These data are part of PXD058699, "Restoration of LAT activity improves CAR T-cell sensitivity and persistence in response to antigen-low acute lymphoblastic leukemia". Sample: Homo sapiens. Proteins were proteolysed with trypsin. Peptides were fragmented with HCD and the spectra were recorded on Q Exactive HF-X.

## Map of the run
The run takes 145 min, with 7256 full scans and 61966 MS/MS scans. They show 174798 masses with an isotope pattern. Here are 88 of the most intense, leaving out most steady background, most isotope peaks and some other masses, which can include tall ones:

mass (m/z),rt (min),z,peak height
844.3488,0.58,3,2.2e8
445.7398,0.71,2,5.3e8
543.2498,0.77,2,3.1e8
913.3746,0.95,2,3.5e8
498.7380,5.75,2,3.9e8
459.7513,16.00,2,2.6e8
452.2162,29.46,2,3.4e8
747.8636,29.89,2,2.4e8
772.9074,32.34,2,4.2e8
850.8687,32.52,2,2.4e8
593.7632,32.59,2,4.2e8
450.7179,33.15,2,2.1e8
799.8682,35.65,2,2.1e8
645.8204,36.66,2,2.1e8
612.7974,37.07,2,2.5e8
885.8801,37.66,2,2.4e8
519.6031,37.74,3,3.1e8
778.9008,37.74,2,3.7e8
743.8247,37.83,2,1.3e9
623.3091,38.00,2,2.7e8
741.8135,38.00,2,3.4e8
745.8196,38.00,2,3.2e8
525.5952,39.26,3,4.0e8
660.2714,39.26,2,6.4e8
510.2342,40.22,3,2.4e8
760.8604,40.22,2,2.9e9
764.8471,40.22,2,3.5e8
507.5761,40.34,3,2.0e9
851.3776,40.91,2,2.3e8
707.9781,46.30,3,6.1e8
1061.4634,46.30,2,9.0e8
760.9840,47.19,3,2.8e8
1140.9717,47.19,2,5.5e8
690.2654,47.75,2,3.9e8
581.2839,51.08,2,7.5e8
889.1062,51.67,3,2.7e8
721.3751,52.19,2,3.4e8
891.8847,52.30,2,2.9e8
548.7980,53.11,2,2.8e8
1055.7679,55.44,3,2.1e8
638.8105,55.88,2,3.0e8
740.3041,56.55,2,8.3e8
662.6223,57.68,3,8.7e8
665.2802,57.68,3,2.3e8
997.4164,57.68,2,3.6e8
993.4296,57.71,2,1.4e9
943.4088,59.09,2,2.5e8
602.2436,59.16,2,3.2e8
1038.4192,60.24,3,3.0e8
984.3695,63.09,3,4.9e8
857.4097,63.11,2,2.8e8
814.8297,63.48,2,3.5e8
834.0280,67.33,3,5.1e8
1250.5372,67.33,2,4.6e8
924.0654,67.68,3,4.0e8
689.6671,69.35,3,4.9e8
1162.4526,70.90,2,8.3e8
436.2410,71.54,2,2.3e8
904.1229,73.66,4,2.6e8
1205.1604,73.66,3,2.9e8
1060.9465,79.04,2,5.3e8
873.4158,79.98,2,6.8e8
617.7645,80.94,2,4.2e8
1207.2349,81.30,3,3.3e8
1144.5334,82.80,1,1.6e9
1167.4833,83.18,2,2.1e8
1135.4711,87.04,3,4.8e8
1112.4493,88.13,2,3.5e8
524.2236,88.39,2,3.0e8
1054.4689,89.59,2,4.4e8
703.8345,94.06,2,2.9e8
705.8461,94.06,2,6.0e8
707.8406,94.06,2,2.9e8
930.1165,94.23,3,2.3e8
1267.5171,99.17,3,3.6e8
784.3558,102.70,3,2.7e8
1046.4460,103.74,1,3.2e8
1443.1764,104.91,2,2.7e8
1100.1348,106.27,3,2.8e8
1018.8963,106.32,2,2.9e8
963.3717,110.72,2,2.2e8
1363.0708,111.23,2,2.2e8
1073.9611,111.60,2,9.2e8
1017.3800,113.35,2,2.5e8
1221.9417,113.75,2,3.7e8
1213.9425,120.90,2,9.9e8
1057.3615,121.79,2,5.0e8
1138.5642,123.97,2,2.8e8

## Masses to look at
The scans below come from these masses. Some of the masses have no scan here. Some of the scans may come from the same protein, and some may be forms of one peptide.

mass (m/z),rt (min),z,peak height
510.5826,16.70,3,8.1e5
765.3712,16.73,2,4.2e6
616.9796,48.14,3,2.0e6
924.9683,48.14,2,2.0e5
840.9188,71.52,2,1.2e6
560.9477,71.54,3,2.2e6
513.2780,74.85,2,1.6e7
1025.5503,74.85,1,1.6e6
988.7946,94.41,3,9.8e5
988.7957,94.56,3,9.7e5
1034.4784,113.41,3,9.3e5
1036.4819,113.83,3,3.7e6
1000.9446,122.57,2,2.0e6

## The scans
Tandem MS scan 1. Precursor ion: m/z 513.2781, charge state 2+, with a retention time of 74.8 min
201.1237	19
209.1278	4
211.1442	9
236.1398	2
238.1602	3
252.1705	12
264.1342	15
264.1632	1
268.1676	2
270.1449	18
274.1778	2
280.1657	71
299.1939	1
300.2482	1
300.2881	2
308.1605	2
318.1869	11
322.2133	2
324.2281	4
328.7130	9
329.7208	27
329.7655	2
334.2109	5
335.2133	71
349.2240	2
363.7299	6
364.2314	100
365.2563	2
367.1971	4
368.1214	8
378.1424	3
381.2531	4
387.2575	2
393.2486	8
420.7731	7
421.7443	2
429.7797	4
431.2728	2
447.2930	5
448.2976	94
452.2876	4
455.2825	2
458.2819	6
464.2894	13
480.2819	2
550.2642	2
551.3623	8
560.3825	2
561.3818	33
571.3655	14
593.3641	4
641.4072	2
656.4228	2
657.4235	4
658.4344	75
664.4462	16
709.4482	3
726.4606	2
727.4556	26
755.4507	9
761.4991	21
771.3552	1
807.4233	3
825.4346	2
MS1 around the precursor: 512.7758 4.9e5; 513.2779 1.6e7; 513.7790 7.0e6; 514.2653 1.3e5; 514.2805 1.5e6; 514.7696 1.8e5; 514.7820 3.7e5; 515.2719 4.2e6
Peaks accounted for: {"y2 +GR(+6.02)": 238.1602, "y3 +P": 335.2133, "y4 +L": 448.2976, "y5 +I": 561.3818, "y6 +P": 658.4344, "y6 2+": 329.7208, "y7 +S(+79.97)": 825.4346, "b2 +SL": 201.1237, "b3 +S(+79.97)": 368.1214, "y3-NH3": 318.1869, "y4-NH3": 431.2728, "y6-NH3": 641.4072, "y7-H3PO4": 727.4556, "y7-H2O": 807.4233, "y7-H3PO4 2+": 364.2314, "y8-H3PO4 2+": 420.7731, "b3-H3PO4": 270.1449, "b4-H3PO4": 367.1971, "b5-H3PO4": 480.2819, "b6-H3PO4": 593.3641, "p-H3PO4 2+": 464.2894, "internal PI": 211.1442, "internal LPG": 268.1676, "internal PIL": 324.2281, "internal LS(+79.97)P": 378.1424}
Assignment: SLS(+79.97)PILPGR(+6.02)
Posterior probability: 99%
Source protein: Rho guanine nucleotide exchange factor 18 (ARHGEF18, Q6ZSZ5)

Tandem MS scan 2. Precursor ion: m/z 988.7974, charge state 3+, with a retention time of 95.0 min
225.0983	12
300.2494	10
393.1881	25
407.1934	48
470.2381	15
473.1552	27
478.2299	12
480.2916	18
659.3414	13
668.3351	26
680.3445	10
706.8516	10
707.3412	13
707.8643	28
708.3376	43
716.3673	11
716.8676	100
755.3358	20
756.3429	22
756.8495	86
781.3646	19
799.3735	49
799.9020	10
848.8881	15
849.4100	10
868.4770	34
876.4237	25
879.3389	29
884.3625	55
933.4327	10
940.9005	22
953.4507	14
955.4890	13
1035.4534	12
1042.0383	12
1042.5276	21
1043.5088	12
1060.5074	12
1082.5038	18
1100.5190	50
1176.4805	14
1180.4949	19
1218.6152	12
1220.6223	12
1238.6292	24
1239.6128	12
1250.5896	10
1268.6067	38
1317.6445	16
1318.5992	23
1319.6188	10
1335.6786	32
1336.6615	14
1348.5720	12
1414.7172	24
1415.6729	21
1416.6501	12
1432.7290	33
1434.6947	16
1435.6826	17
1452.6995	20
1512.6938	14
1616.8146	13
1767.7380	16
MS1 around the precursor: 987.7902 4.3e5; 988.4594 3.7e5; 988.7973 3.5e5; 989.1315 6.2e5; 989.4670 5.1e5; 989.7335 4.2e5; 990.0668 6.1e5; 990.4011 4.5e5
Peaks accounted for: {"y8": 868.4770, "y12": 1318.5992, "y14 +PP": 1512.6938, "y14 2+": 756.8495, "y16 2+ +PS": 848.8881, "b2 +HS": 225.0983, "b4 +PA": 393.1881, "b8": 799.3735, "b10 +PG": 953.4507, "b11 +F": 1100.5190, "b13 +PA": 1268.6067, "b15 +PS": 1452.6995, "y12-H3PO4": 1220.6223, "y13-H3PO4 2+": 659.3414, "y14-H3PO4": 1414.7172, "y14-H3PO4 2+": 707.8643, "y16-H3PO4 2+": 799.9020, "b8-H2O": 781.3646, "b11-H2O": 1082.5038, "b13-H2O": 1250.5896, "b15-H2O": 1434.6947, "internal PPPD": 407.1934, "internal PGFPA": 470.2381, "internal PPPAD": 478.2299}
Assignment: HSPAPPPDPGFPAPSPPPADS(+79.97)PSEGFSLK(+4.03)
Posterior probability: 75%
Alternative assignments: HSPAPPPDPGFPAPS(+79.97)PPPADSPSEGFSLK(+4.03) (prob. 15%)
The doubt is over which residue is modified.
Source protein: Rho guanine nucleotide exchange factor 18 (ARHGEF18, Q6ZSZ5)

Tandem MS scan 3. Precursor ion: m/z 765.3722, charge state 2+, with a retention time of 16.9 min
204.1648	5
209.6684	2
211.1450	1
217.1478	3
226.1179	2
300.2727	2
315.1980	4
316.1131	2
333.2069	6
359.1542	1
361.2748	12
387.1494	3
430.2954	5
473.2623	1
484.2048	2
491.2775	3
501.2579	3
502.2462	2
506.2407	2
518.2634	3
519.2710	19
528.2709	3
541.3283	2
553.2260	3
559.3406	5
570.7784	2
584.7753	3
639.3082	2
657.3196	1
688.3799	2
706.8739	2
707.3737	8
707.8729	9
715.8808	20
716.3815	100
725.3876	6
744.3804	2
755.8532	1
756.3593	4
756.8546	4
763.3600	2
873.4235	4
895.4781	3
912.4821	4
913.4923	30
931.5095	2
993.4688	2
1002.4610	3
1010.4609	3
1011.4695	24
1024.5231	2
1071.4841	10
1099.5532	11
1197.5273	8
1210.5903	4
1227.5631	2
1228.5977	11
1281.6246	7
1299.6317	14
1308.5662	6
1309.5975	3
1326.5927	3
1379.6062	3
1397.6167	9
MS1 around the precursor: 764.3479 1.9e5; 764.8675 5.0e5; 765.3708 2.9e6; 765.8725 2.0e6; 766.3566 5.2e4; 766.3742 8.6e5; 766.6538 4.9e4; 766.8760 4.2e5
Peaks accounted for: {"y3 +PLK(+4.03)": 361.2748, "y4 +S(+79.97)": 528.2709, "y5 +E": 657.3196, "y8 +PQE": 1011.4695, "y8 2+": 506.2407, "y10 +GE": 1197.5273, "y11 +E": 1326.5927, "y12 +A": 1397.6167, "b2 +K(+4.03)A": 204.1648, "b3 +E": 333.2069, "b5 +GE": 519.2710, "b7 +PQ": 744.3804, "b8 +E": 873.4235, "b9 +E": 1002.4610, "b12 +S(+79.97)PL": 1379.6062, "y4-H3PO4": 430.2954, "y5-H3PO4": 559.3406, "y5-H2O": 639.3082, "y6-H3PO4": 688.3799, "y8-H3PO4": 913.4923, "y8-H2O": 993.4688, "y10-H3PO4": 1099.5532, "y11-H3PO4": 1228.5977, "y11-H2O": 1308.5662, "y12-H3PO4": 1299.6317, "b3-H2O": 315.1980, "b5-H2O": 501.2579, "b5-NH3": 502.2462, "b10-H3PO4": 1071.4841, "b11-H3PO4 2+": 584.7753, "b12-H3PO4": 1281.6246, "a5": 491.2775, "p-H3PO4 2+": 716.3815, "p-H2O 2+": 756.3593, "p-NH3 2+": 756.8546, "internal PL": 211.1450, "internal PQ": 226.1179, "internal EGE": 316.1131, "internal QEE": 387.1494, "internal EPQE": 484.2048}
Assignment: K(+4.03)AEGEPQEES(+79.97)PLK(+4.03)
Posterior probability: 99%
Source protein: Bcl-2-associated transcription factor 1 (BCLAF1, Q9NYF8)

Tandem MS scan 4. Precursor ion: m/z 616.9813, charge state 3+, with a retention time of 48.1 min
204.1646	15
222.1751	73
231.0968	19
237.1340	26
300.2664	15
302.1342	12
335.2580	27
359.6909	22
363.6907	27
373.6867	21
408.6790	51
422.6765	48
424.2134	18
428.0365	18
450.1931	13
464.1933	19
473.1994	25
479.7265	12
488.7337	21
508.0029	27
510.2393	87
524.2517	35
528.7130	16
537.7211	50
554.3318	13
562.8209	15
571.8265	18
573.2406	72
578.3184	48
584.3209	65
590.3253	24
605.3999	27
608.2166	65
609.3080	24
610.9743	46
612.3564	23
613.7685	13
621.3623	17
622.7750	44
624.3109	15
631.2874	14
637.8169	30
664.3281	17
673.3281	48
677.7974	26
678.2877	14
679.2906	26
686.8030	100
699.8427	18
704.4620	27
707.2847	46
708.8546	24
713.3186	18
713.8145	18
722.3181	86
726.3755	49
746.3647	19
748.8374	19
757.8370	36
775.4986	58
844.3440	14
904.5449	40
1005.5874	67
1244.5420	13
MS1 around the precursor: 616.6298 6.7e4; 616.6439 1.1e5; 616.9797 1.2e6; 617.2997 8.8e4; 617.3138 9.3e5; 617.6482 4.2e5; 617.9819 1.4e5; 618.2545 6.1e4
Peaks accounted for: {"y2 +AK(+4.03)": 222.1751, "y3 +L": 335.2580, "y7": 704.4620, "y8 +A": 775.4986, "y9 +E": 904.5449, "y10 +T": 1005.5874, "y11 2+ +H": 571.8265, "y12 2+ +V": 621.3623, "b4": 608.2166, "b5 +V": 707.2847, "b6 +H": 844.3440, "b6 2+": 422.6765, "b7 2+ +T": 473.1994, "b8 2+ +E": 537.7211, "b9 2+ +A": 573.2406, "b10 +V": 1244.5420, "b10 2+": 622.7750, "b11 2+ +Q": 686.8030, "b12 2+ +A": 722.3181, "b13 2+ +A": 757.8370, "y2-H2O": 204.1646, "y11-H2O 2+": 562.8209, "y12-H2O 2+": 612.3564, "b4-H3PO4": 510.2393, "b5-H3PO4": 609.3080, "b6-H3PO4": 746.3647, "b6-H3PO4 2+": 373.6867, "b7-H3PO4 2+": 424.2134, "b7-H2O 2+": 464.1933, "b8-H3PO4 2+": 488.7337, "b8-H2O 2+": 528.7130, "b9-H3PO4 2+": 524.2517, "b10-H2O 2+": 613.7685, "b11-H3PO4 2+": 637.8169, "b11-H2O 2+": 677.7974, "b11-NH3 2+": 678.2877, "b12-H3PO4 2+": 673.3281, "b12-H2O 2+": 713.3186, "b12-NH3 2+": 713.8145, "b13-H3PO4 2+": 708.8546, "b13-H2O 2+": 748.8374, "a5": 679.2906, "p-H3PO4 3+": 584.3209, "p-H2O 3+": 610.9743, "internal TE": 231.0968, "internal VH": 237.1340, "internal TEA": 302.1342}
Assignment: YR(+6.02)S(+79.97)DVHTEAVQAALAK(+4.03)
Posterior probability: 99%
Source protein: Disco-interacting protein 2 homolog C (DIP2C, Q9Y2E4)

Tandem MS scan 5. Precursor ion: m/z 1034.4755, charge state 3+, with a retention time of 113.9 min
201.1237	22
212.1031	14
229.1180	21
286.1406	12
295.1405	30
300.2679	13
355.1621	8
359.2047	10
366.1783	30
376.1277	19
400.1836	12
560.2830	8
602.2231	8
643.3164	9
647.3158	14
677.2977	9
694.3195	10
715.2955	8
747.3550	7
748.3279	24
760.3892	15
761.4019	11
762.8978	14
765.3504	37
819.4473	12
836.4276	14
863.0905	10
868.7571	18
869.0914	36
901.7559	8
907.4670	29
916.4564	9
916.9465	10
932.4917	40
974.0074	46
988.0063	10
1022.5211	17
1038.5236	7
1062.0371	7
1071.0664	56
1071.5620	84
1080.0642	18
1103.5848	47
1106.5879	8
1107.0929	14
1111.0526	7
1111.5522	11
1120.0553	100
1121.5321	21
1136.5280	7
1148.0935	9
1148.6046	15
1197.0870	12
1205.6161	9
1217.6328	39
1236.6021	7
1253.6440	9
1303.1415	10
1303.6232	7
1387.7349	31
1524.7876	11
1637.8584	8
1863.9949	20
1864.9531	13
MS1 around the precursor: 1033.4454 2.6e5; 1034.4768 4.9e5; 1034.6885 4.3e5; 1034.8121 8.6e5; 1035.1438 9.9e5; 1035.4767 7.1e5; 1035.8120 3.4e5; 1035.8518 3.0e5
Peaks accounted for: {"y3 +PSR": 359.2047, "y5 +SN": 560.2830, "y6 +S": 647.3158, "y7 +L": 760.3892, "y8 +F": 907.4670, "y10 +PV": 1103.5848, "y11 +N": 1217.6328, "y13 +GI": 1387.7349, "y14 +H": 1524.7876, "y14 2+": 762.8978, "y15 +L": 1637.8584, "y15 2+": 819.4473, "y17 +PE": 1863.9949, "y17 2+": 932.4917, "y20 2+ +PPT(+79.97)": 1120.0553, "b2 +DL": 229.1180, "b3 +G": 286.1406, "b4 +N": 400.1836, "y18-H3PO4 2+": 974.0074, "y19-H3PO4 2+": 1022.5211, "y20-H3PO4 2+": 1071.0664, "y20-H2O 2+": 1111.0526, "y20-NH3 2+": 1111.5522, "y21-H3PO4 2+": 1106.5879, "y22-H3PO4 2+": 1197.0870, "b7-H3PO4": 694.3195, "b8-H3PO4": 765.3504, "a2": 201.1237, "internal NP": 212.1031, "internal PPT(+79.97)": 376.1277, "internal PPT(+79.97)PE": 602.2231, "y20-H3PO4 2+ isotope": 1071.5620, "y21-H3PO4 2+ isotope": 1107.0929}
Assignment: DLGNPNT(+79.97)APPT(+79.97)PELHGINPVFLSSNPSR
Posterior probability: 99%
Source protein: Polyhomeotic-like protein 1 (PHC1, P78364)

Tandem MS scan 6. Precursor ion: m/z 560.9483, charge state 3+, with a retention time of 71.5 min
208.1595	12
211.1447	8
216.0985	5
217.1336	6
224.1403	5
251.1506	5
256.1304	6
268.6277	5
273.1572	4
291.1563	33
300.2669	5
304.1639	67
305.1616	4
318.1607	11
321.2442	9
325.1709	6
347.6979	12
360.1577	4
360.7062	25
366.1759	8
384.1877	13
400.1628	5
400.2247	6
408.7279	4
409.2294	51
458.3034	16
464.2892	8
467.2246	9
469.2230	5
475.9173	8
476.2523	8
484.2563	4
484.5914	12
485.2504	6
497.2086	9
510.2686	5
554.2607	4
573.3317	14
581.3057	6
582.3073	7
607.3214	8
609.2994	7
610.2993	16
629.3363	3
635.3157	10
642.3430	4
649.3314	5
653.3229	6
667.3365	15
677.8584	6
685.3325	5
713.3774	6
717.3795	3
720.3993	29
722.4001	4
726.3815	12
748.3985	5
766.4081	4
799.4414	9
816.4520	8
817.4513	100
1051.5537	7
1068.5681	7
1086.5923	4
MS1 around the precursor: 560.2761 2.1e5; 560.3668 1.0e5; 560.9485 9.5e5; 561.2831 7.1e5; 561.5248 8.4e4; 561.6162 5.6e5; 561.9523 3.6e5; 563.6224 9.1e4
Peaks accounted for: {"y2 +GK(+4.03)": 208.1595, "y3 +L": 321.2442, "y4 +H": 458.3034, "y5 +D": 573.3317, "y6 +F": 720.3993, "y6 2+": 360.7062, "y7 +P": 817.4513, "y7 2+": 409.2294, "y12 3+": 467.2246, "b2 +IP": 211.1447, "y7-H2O": 799.4414, "y7-H2O 2+": 400.2247, "y10-H3PO4": 1086.5923, "b7-H3PO4": 667.3365, "b8-H3PO4": 766.4081, "internal SQ": 216.0985, "internal HL": 251.1506, "internal PAS": 256.1304, "internal PFD": 360.1577, "internal DHL": 366.1759, "internal PASQ": 384.1877, "internal FDH": 400.1628, "internal PFDHL": 610.2993}
Assignment: IPASQT(+79.97)SVPFDHLGK(+4.03)
Posterior probability: 45%
Alternative assignments: IPASQTS(+79.97)VPFDHLGK(+4.03) (prob. 30%); IPAS(+79.97)QTSVPFDHLGK(+4.03) (prob. 25%)
The doubt is over which residue is modified.
Source protein: Casein kinase I isoform epsilon (CSNK1E, P49674)

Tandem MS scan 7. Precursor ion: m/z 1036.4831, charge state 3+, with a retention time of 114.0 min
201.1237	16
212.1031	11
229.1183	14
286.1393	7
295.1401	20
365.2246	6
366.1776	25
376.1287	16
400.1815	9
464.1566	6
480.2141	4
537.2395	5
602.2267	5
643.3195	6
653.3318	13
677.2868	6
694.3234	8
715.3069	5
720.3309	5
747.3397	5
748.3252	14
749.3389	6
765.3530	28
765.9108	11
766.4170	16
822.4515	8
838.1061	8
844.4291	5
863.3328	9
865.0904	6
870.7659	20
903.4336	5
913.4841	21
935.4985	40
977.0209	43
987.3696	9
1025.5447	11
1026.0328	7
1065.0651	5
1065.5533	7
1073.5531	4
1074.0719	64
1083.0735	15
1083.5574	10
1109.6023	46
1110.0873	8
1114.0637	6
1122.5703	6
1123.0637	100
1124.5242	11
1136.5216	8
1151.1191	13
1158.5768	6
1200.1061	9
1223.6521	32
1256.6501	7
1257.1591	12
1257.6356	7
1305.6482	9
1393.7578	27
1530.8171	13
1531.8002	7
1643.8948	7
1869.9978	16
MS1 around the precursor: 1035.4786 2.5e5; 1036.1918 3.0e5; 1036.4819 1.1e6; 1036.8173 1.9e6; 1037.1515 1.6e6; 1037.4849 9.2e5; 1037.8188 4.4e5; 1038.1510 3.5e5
Relative to scan 5, this peptide measures about 6.02 Da heavier. The peaks in common include scan 5's b2, b3 and b4. Shifted by that mass: scan 5's y3 to 365.2246, y6 to 653.3318, y7 to 766.4170, y8 to 913.4841, y10 to 1109.6023.
Peaks accounted for: {"y3 +PSR(+6.02)": 365.2246, "y6 +SSN": 653.3318, "y7 +L": 766.4170, "y8 +F": 913.4841, "y10 +PV": 1109.6023, "y11 +N": 1223.6521, "y13 +GI": 1393.7578, "y14 +H": 1530.8171, "y14 2+": 765.9108, "y15 +L": 1643.8948, "y15 2+": 822.4515, "y17 +PE": 1869.9978, "y17 2+": 935.4985, "y20 2+ +PPT(+79.97)": 1123.0637, "y21 2+ +A": 1158.5768, "b2 +DL": 229.1183, "b3 +G": 286.1393, "b4 +N": 400.1815, "b8": 863.3328, "y18-H3PO4 2+": 977.0209, "y19-H3PO4 2+": 1025.5447, "y20-H3PO4 2+": 1074.0719, "y20-H2O 2+": 1114.0637, "y22-H3PO4 2+": 1200.1061, "y24-H3PO4 2+": 1305.6482, "b5-NH3": 480.2141, "b7-H3PO4": 694.3234, "b8-H3PO4": 765.3530, "a2": 201.1237, "internal NP": 212.1031, "internal PPT(+79.97)": 376.1287, "internal PNT(+79.97)A": 464.1566, "internal PPT(+79.97)PE": 602.2267, "internal PPT(+79.97)PEL": 715.3069}
Assignment: DLGNPNT(+79.97)APPT(+79.97)PELHGINPVFLSSNPSR(+6.02)
Posterior probability: 99%
Source protein: Polyhomeotic-like protein 1 (PHC1, P78364)

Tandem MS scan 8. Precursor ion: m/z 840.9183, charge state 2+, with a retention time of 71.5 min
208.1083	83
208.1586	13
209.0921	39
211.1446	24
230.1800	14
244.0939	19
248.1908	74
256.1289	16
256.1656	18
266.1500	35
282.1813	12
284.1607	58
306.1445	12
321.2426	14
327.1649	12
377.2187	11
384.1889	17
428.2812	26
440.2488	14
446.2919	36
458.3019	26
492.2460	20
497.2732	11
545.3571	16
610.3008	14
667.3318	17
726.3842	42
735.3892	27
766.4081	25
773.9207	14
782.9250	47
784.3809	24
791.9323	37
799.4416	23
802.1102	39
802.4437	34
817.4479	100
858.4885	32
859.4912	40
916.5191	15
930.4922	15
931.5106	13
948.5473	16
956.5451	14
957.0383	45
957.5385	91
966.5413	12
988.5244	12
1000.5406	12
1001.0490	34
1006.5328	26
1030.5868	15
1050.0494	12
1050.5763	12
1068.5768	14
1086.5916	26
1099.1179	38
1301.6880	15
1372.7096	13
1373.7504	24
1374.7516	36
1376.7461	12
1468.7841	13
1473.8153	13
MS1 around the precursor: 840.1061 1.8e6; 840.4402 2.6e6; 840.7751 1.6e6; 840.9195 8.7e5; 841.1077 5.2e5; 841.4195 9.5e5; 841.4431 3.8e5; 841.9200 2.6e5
Peaks accounted for: {"y2 +GK(+4.03)": 208.1586, "y3 +L": 321.2426, "y4 +H": 458.3019, "y7 +PFD": 817.4479, "y8 +V": 916.5191, "y14 2+": 784.3809, "b2 +IP": 211.1446, "b3 +A": 282.1813, "b5 +SQ": 497.2732, "y7-H2O": 799.4416, "y10-H3PO4": 1086.5916, "y12-H3PO4": 1301.6880, "y13-H3PO4": 1372.7096, "y14-H3PO4 2+": 735.3892, "b7-H3PO4": 667.3318, "b8-H3PO4": 766.4081, "p-H3PO4 2+": 791.9323, "internal PAS": 256.1289, "internal PASQ": 384.1889, "internal PFDHL": 610.3008}
Assignment: IPASQTS(+79.97)VPFDHLGK(+4.03)
Posterior probability: 70%
Alternative assignments: IPASQT(+79.97)SVPFDHLGK(+4.03) (prob. 30%)
The doubt is over which residue is modified.
Source protein: Casein kinase I isoform epsilon (CSNK1E, P49674)

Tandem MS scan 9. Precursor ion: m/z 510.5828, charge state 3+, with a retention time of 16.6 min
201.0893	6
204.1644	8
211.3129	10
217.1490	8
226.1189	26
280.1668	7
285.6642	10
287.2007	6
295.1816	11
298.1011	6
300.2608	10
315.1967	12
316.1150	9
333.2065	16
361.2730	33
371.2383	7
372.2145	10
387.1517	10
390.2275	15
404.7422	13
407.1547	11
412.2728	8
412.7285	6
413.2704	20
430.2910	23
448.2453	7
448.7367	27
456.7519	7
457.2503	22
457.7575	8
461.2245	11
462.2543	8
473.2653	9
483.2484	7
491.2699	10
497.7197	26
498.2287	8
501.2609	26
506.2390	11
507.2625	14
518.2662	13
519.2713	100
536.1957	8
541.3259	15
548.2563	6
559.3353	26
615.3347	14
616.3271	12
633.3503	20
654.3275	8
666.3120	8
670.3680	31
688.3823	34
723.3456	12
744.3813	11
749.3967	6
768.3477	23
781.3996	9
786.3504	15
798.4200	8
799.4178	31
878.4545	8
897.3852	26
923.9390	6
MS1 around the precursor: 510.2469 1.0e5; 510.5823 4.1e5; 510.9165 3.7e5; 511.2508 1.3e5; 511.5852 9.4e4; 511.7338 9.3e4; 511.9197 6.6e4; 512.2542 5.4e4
Same neutral mass as scan 3, at another charge and at about the same time. Recurring here: that scan's b2, b3, b5, b7, y3 and y8 2+.
Peaks accounted for: {"y3 +PLK(+4.03)": 361.2730, "y6 +EES(+79.97)": 786.3504, "y8 2+ +PQ": 506.2390, "b2 +K(+4.03)A": 204.1644, "b3 +E": 333.2065, "b4 +G": 390.2275, "b5 +E": 519.2713, "b6 +P": 616.3271, "b7 +Q": 744.3813, "y4-H3PO4": 430.2910, "y5-H3PO4": 559.3353, "y6-H3PO4": 688.3823, "y6-H2O": 768.3477, "y7-NH3": 897.3852, "y8-H3PO4 2+": 457.2503, "y8-NH3 2+": 497.7197, "b3-H2O": 315.1967, "b4-H2O": 372.2145, "b5-H2O": 501.2609, "internal PQ": 226.1189, "internal EGE-H2O": 298.1011, "internal EGE": 316.1150, "internal QEE": 387.1517}
Assignment: K(+4.03)AEGEPQEES(+79.97)PLK(+4.03)
Posterior probability: 99%
Source protein: Bcl-2-associated transcription factor 1 (BCLAF1, Q9NYF8)

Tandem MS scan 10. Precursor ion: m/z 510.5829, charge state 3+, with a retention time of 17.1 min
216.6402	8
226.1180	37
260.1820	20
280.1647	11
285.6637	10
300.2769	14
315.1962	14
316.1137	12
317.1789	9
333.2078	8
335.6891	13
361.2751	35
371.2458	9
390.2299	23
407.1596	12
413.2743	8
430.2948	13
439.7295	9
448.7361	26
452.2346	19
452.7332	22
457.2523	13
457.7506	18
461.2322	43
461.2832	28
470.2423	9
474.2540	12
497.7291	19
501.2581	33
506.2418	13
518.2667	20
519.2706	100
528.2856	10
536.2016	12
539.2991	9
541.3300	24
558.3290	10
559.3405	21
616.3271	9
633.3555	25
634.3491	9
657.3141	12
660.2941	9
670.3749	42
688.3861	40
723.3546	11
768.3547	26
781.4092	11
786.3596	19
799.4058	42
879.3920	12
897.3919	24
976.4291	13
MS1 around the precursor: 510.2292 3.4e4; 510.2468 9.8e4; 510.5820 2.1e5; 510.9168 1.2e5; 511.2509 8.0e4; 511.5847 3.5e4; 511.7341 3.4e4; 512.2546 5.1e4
The same precursor as scan 9 and at about the same time. The peaks in common include scan 9's b3, b4, b5, b6, y3, y6 and y8 2+.
Peaks accounted for: {"y3 +PLK(+4.03)": 361.2751, "y5 +ES(+79.97)": 657.3141, "y6 +E": 786.3596, "y8 2+ +PQ": 506.2418, "b3 +K(+4.03)AE": 333.2078, "b4 +G": 390.2299, "b5 +E": 519.2706, "b6 +P": 616.3271, "y4-H3PO4": 430.2948, "y5-H3PO4": 559.3405, "y6-H3PO4": 688.3861, "y6-H2O": 768.3547, "y7-NH3": 897.3919, "y8-H3PO4 2+": 457.2523, "y8-NH3 2+": 497.7291, "b3-H2O": 315.1962, "b5-H2O": 501.2581, "internal PQ": 226.1180, "internal EGE": 316.1137}
Assignment: K(+4.03)AEGEPQEES(+79.97)PLK(+4.03)
Posterior probability: 99%
Source protein: Bcl-2-associated transcription factor 1 (BCLAF1, Q9NYF8)

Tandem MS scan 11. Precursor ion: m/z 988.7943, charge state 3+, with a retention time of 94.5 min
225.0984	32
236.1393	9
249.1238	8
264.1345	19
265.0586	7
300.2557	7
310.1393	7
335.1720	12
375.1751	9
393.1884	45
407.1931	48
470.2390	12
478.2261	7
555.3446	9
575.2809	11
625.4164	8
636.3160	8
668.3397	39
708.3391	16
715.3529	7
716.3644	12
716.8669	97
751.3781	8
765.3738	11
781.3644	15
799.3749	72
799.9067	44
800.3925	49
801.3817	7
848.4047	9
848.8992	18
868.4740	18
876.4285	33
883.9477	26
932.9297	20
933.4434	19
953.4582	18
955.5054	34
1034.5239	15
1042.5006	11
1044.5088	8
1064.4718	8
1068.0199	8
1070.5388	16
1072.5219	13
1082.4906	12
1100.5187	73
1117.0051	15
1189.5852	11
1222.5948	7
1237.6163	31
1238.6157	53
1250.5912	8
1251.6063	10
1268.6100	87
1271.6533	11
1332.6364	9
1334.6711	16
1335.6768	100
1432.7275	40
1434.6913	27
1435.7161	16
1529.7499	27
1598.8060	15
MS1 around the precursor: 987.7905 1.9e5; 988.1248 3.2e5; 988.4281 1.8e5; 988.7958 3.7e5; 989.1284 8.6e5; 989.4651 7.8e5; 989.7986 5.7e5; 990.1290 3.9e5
Peaks accounted for: {"y5": 555.3446, "y8 +PSE": 868.4740, "y9 +S": 955.5054, "y10 +D": 1070.5388, "y12 +PA": 1238.6157, "y13 +P": 1335.6768, "y13 2+": 668.3397, "y14 +P": 1432.7275, "y14 2+": 716.8669, "y16 2+ +PS(+79.97)": 848.8992, "b2 +HS": 225.0984, "b4 +PA": 393.1884, "b8": 799.3749, "b10 +PG": 953.4582, "b11 +F": 1100.5187, "b13 +PA": 1268.6100, "y15-H3PO4 2+": 751.3781, "y16-H3PO4": 1598.8060, "y16-H3PO4 2+": 799.9067, "y18-H3PO4 2+": 883.9477, "y21-H3PO4 2+": 1034.5239, "y25-H3PO4 2+": 1237.6163, "b4-H2O": 375.1751, "b8-H2O": 781.3644, "b13-H2O": 1250.5912, "b15-H3PO4": 1434.6913, "a11": 1072.5219, "internal PS(+79.97)": 265.0586, "internal PPD": 310.1393, "internal PPPD": 407.1931, "internal PGFPA": 470.2390, "internal PAPPPD": 575.2809}
Assignment: HSPAPPPDPGFPAPS(+79.97)PPPADSPSEGFSLK(+4.03)
Posterior probability: 99%
Source protein: Rho guanine nucleotide exchange factor 18 (ARHGEF18, Q6ZSZ5)

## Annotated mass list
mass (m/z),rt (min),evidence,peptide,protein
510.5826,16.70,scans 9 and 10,K(+4.03)AEGEPQEES(+79.97)PLK(+4.03),BCLAF1
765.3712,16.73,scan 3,K(+4.03)AEGEPQEES(+79.97)PLK(+4.03),BCLAF1
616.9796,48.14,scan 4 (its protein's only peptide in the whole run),YR(+6.02)S(+79.97)DVHTEAVQAALAK(+4.03),DIP2C (rests on one peptide)
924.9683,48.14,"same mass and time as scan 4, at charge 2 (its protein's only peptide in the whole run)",YR(+6.02)S(+79.97)DVHTEAVQAALAK(+4.03),DIP2C (rests on one peptide)
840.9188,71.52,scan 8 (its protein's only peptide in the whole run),IPASQTS(+79.97)VPFDHLGK(+4.03) (site uncertain),CSNK1E (rests on one peptide)
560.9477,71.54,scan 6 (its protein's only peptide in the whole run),IPASQT(+79.97)SVPFDHLGK(+4.03) (site uncertain),CSNK1E (rests on one peptide)
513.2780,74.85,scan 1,SLS(+79.97)PILPGR(+6.02),ARHGEF18
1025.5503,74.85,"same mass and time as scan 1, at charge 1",SLS(+79.97)PILPGR(+6.02),ARHGEF18
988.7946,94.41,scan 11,HSPAPPPDPGFPAPS(+79.97)PPPADSPSEGFSLK(+4.03),ARHGEF18
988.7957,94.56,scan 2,HSPAPPPDPGFPAPSPPPADS(+79.97)PSEGFSLK(+4.03) (site uncertain),ARHGEF18
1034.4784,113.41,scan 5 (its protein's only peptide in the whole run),DLGNPNT(+79.97)APPT(+79.97)PELHGINPVFLSSNPSR,PHC1 (rests on one peptide)
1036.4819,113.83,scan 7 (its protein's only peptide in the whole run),DLGNPNT(+79.97)APPT(+79.97)PELHGINPVFLSSNPSR(+6.02),PHC1 (rests on one peptide)
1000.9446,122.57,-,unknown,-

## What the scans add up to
- Scans 1, 2 and 11: 2 peptides of Rho guanine nucleotide exchange factor 18 (ARHGEF18, Q6ZSZ5). These scans cover residues 1289-1326 of its 1361 residues.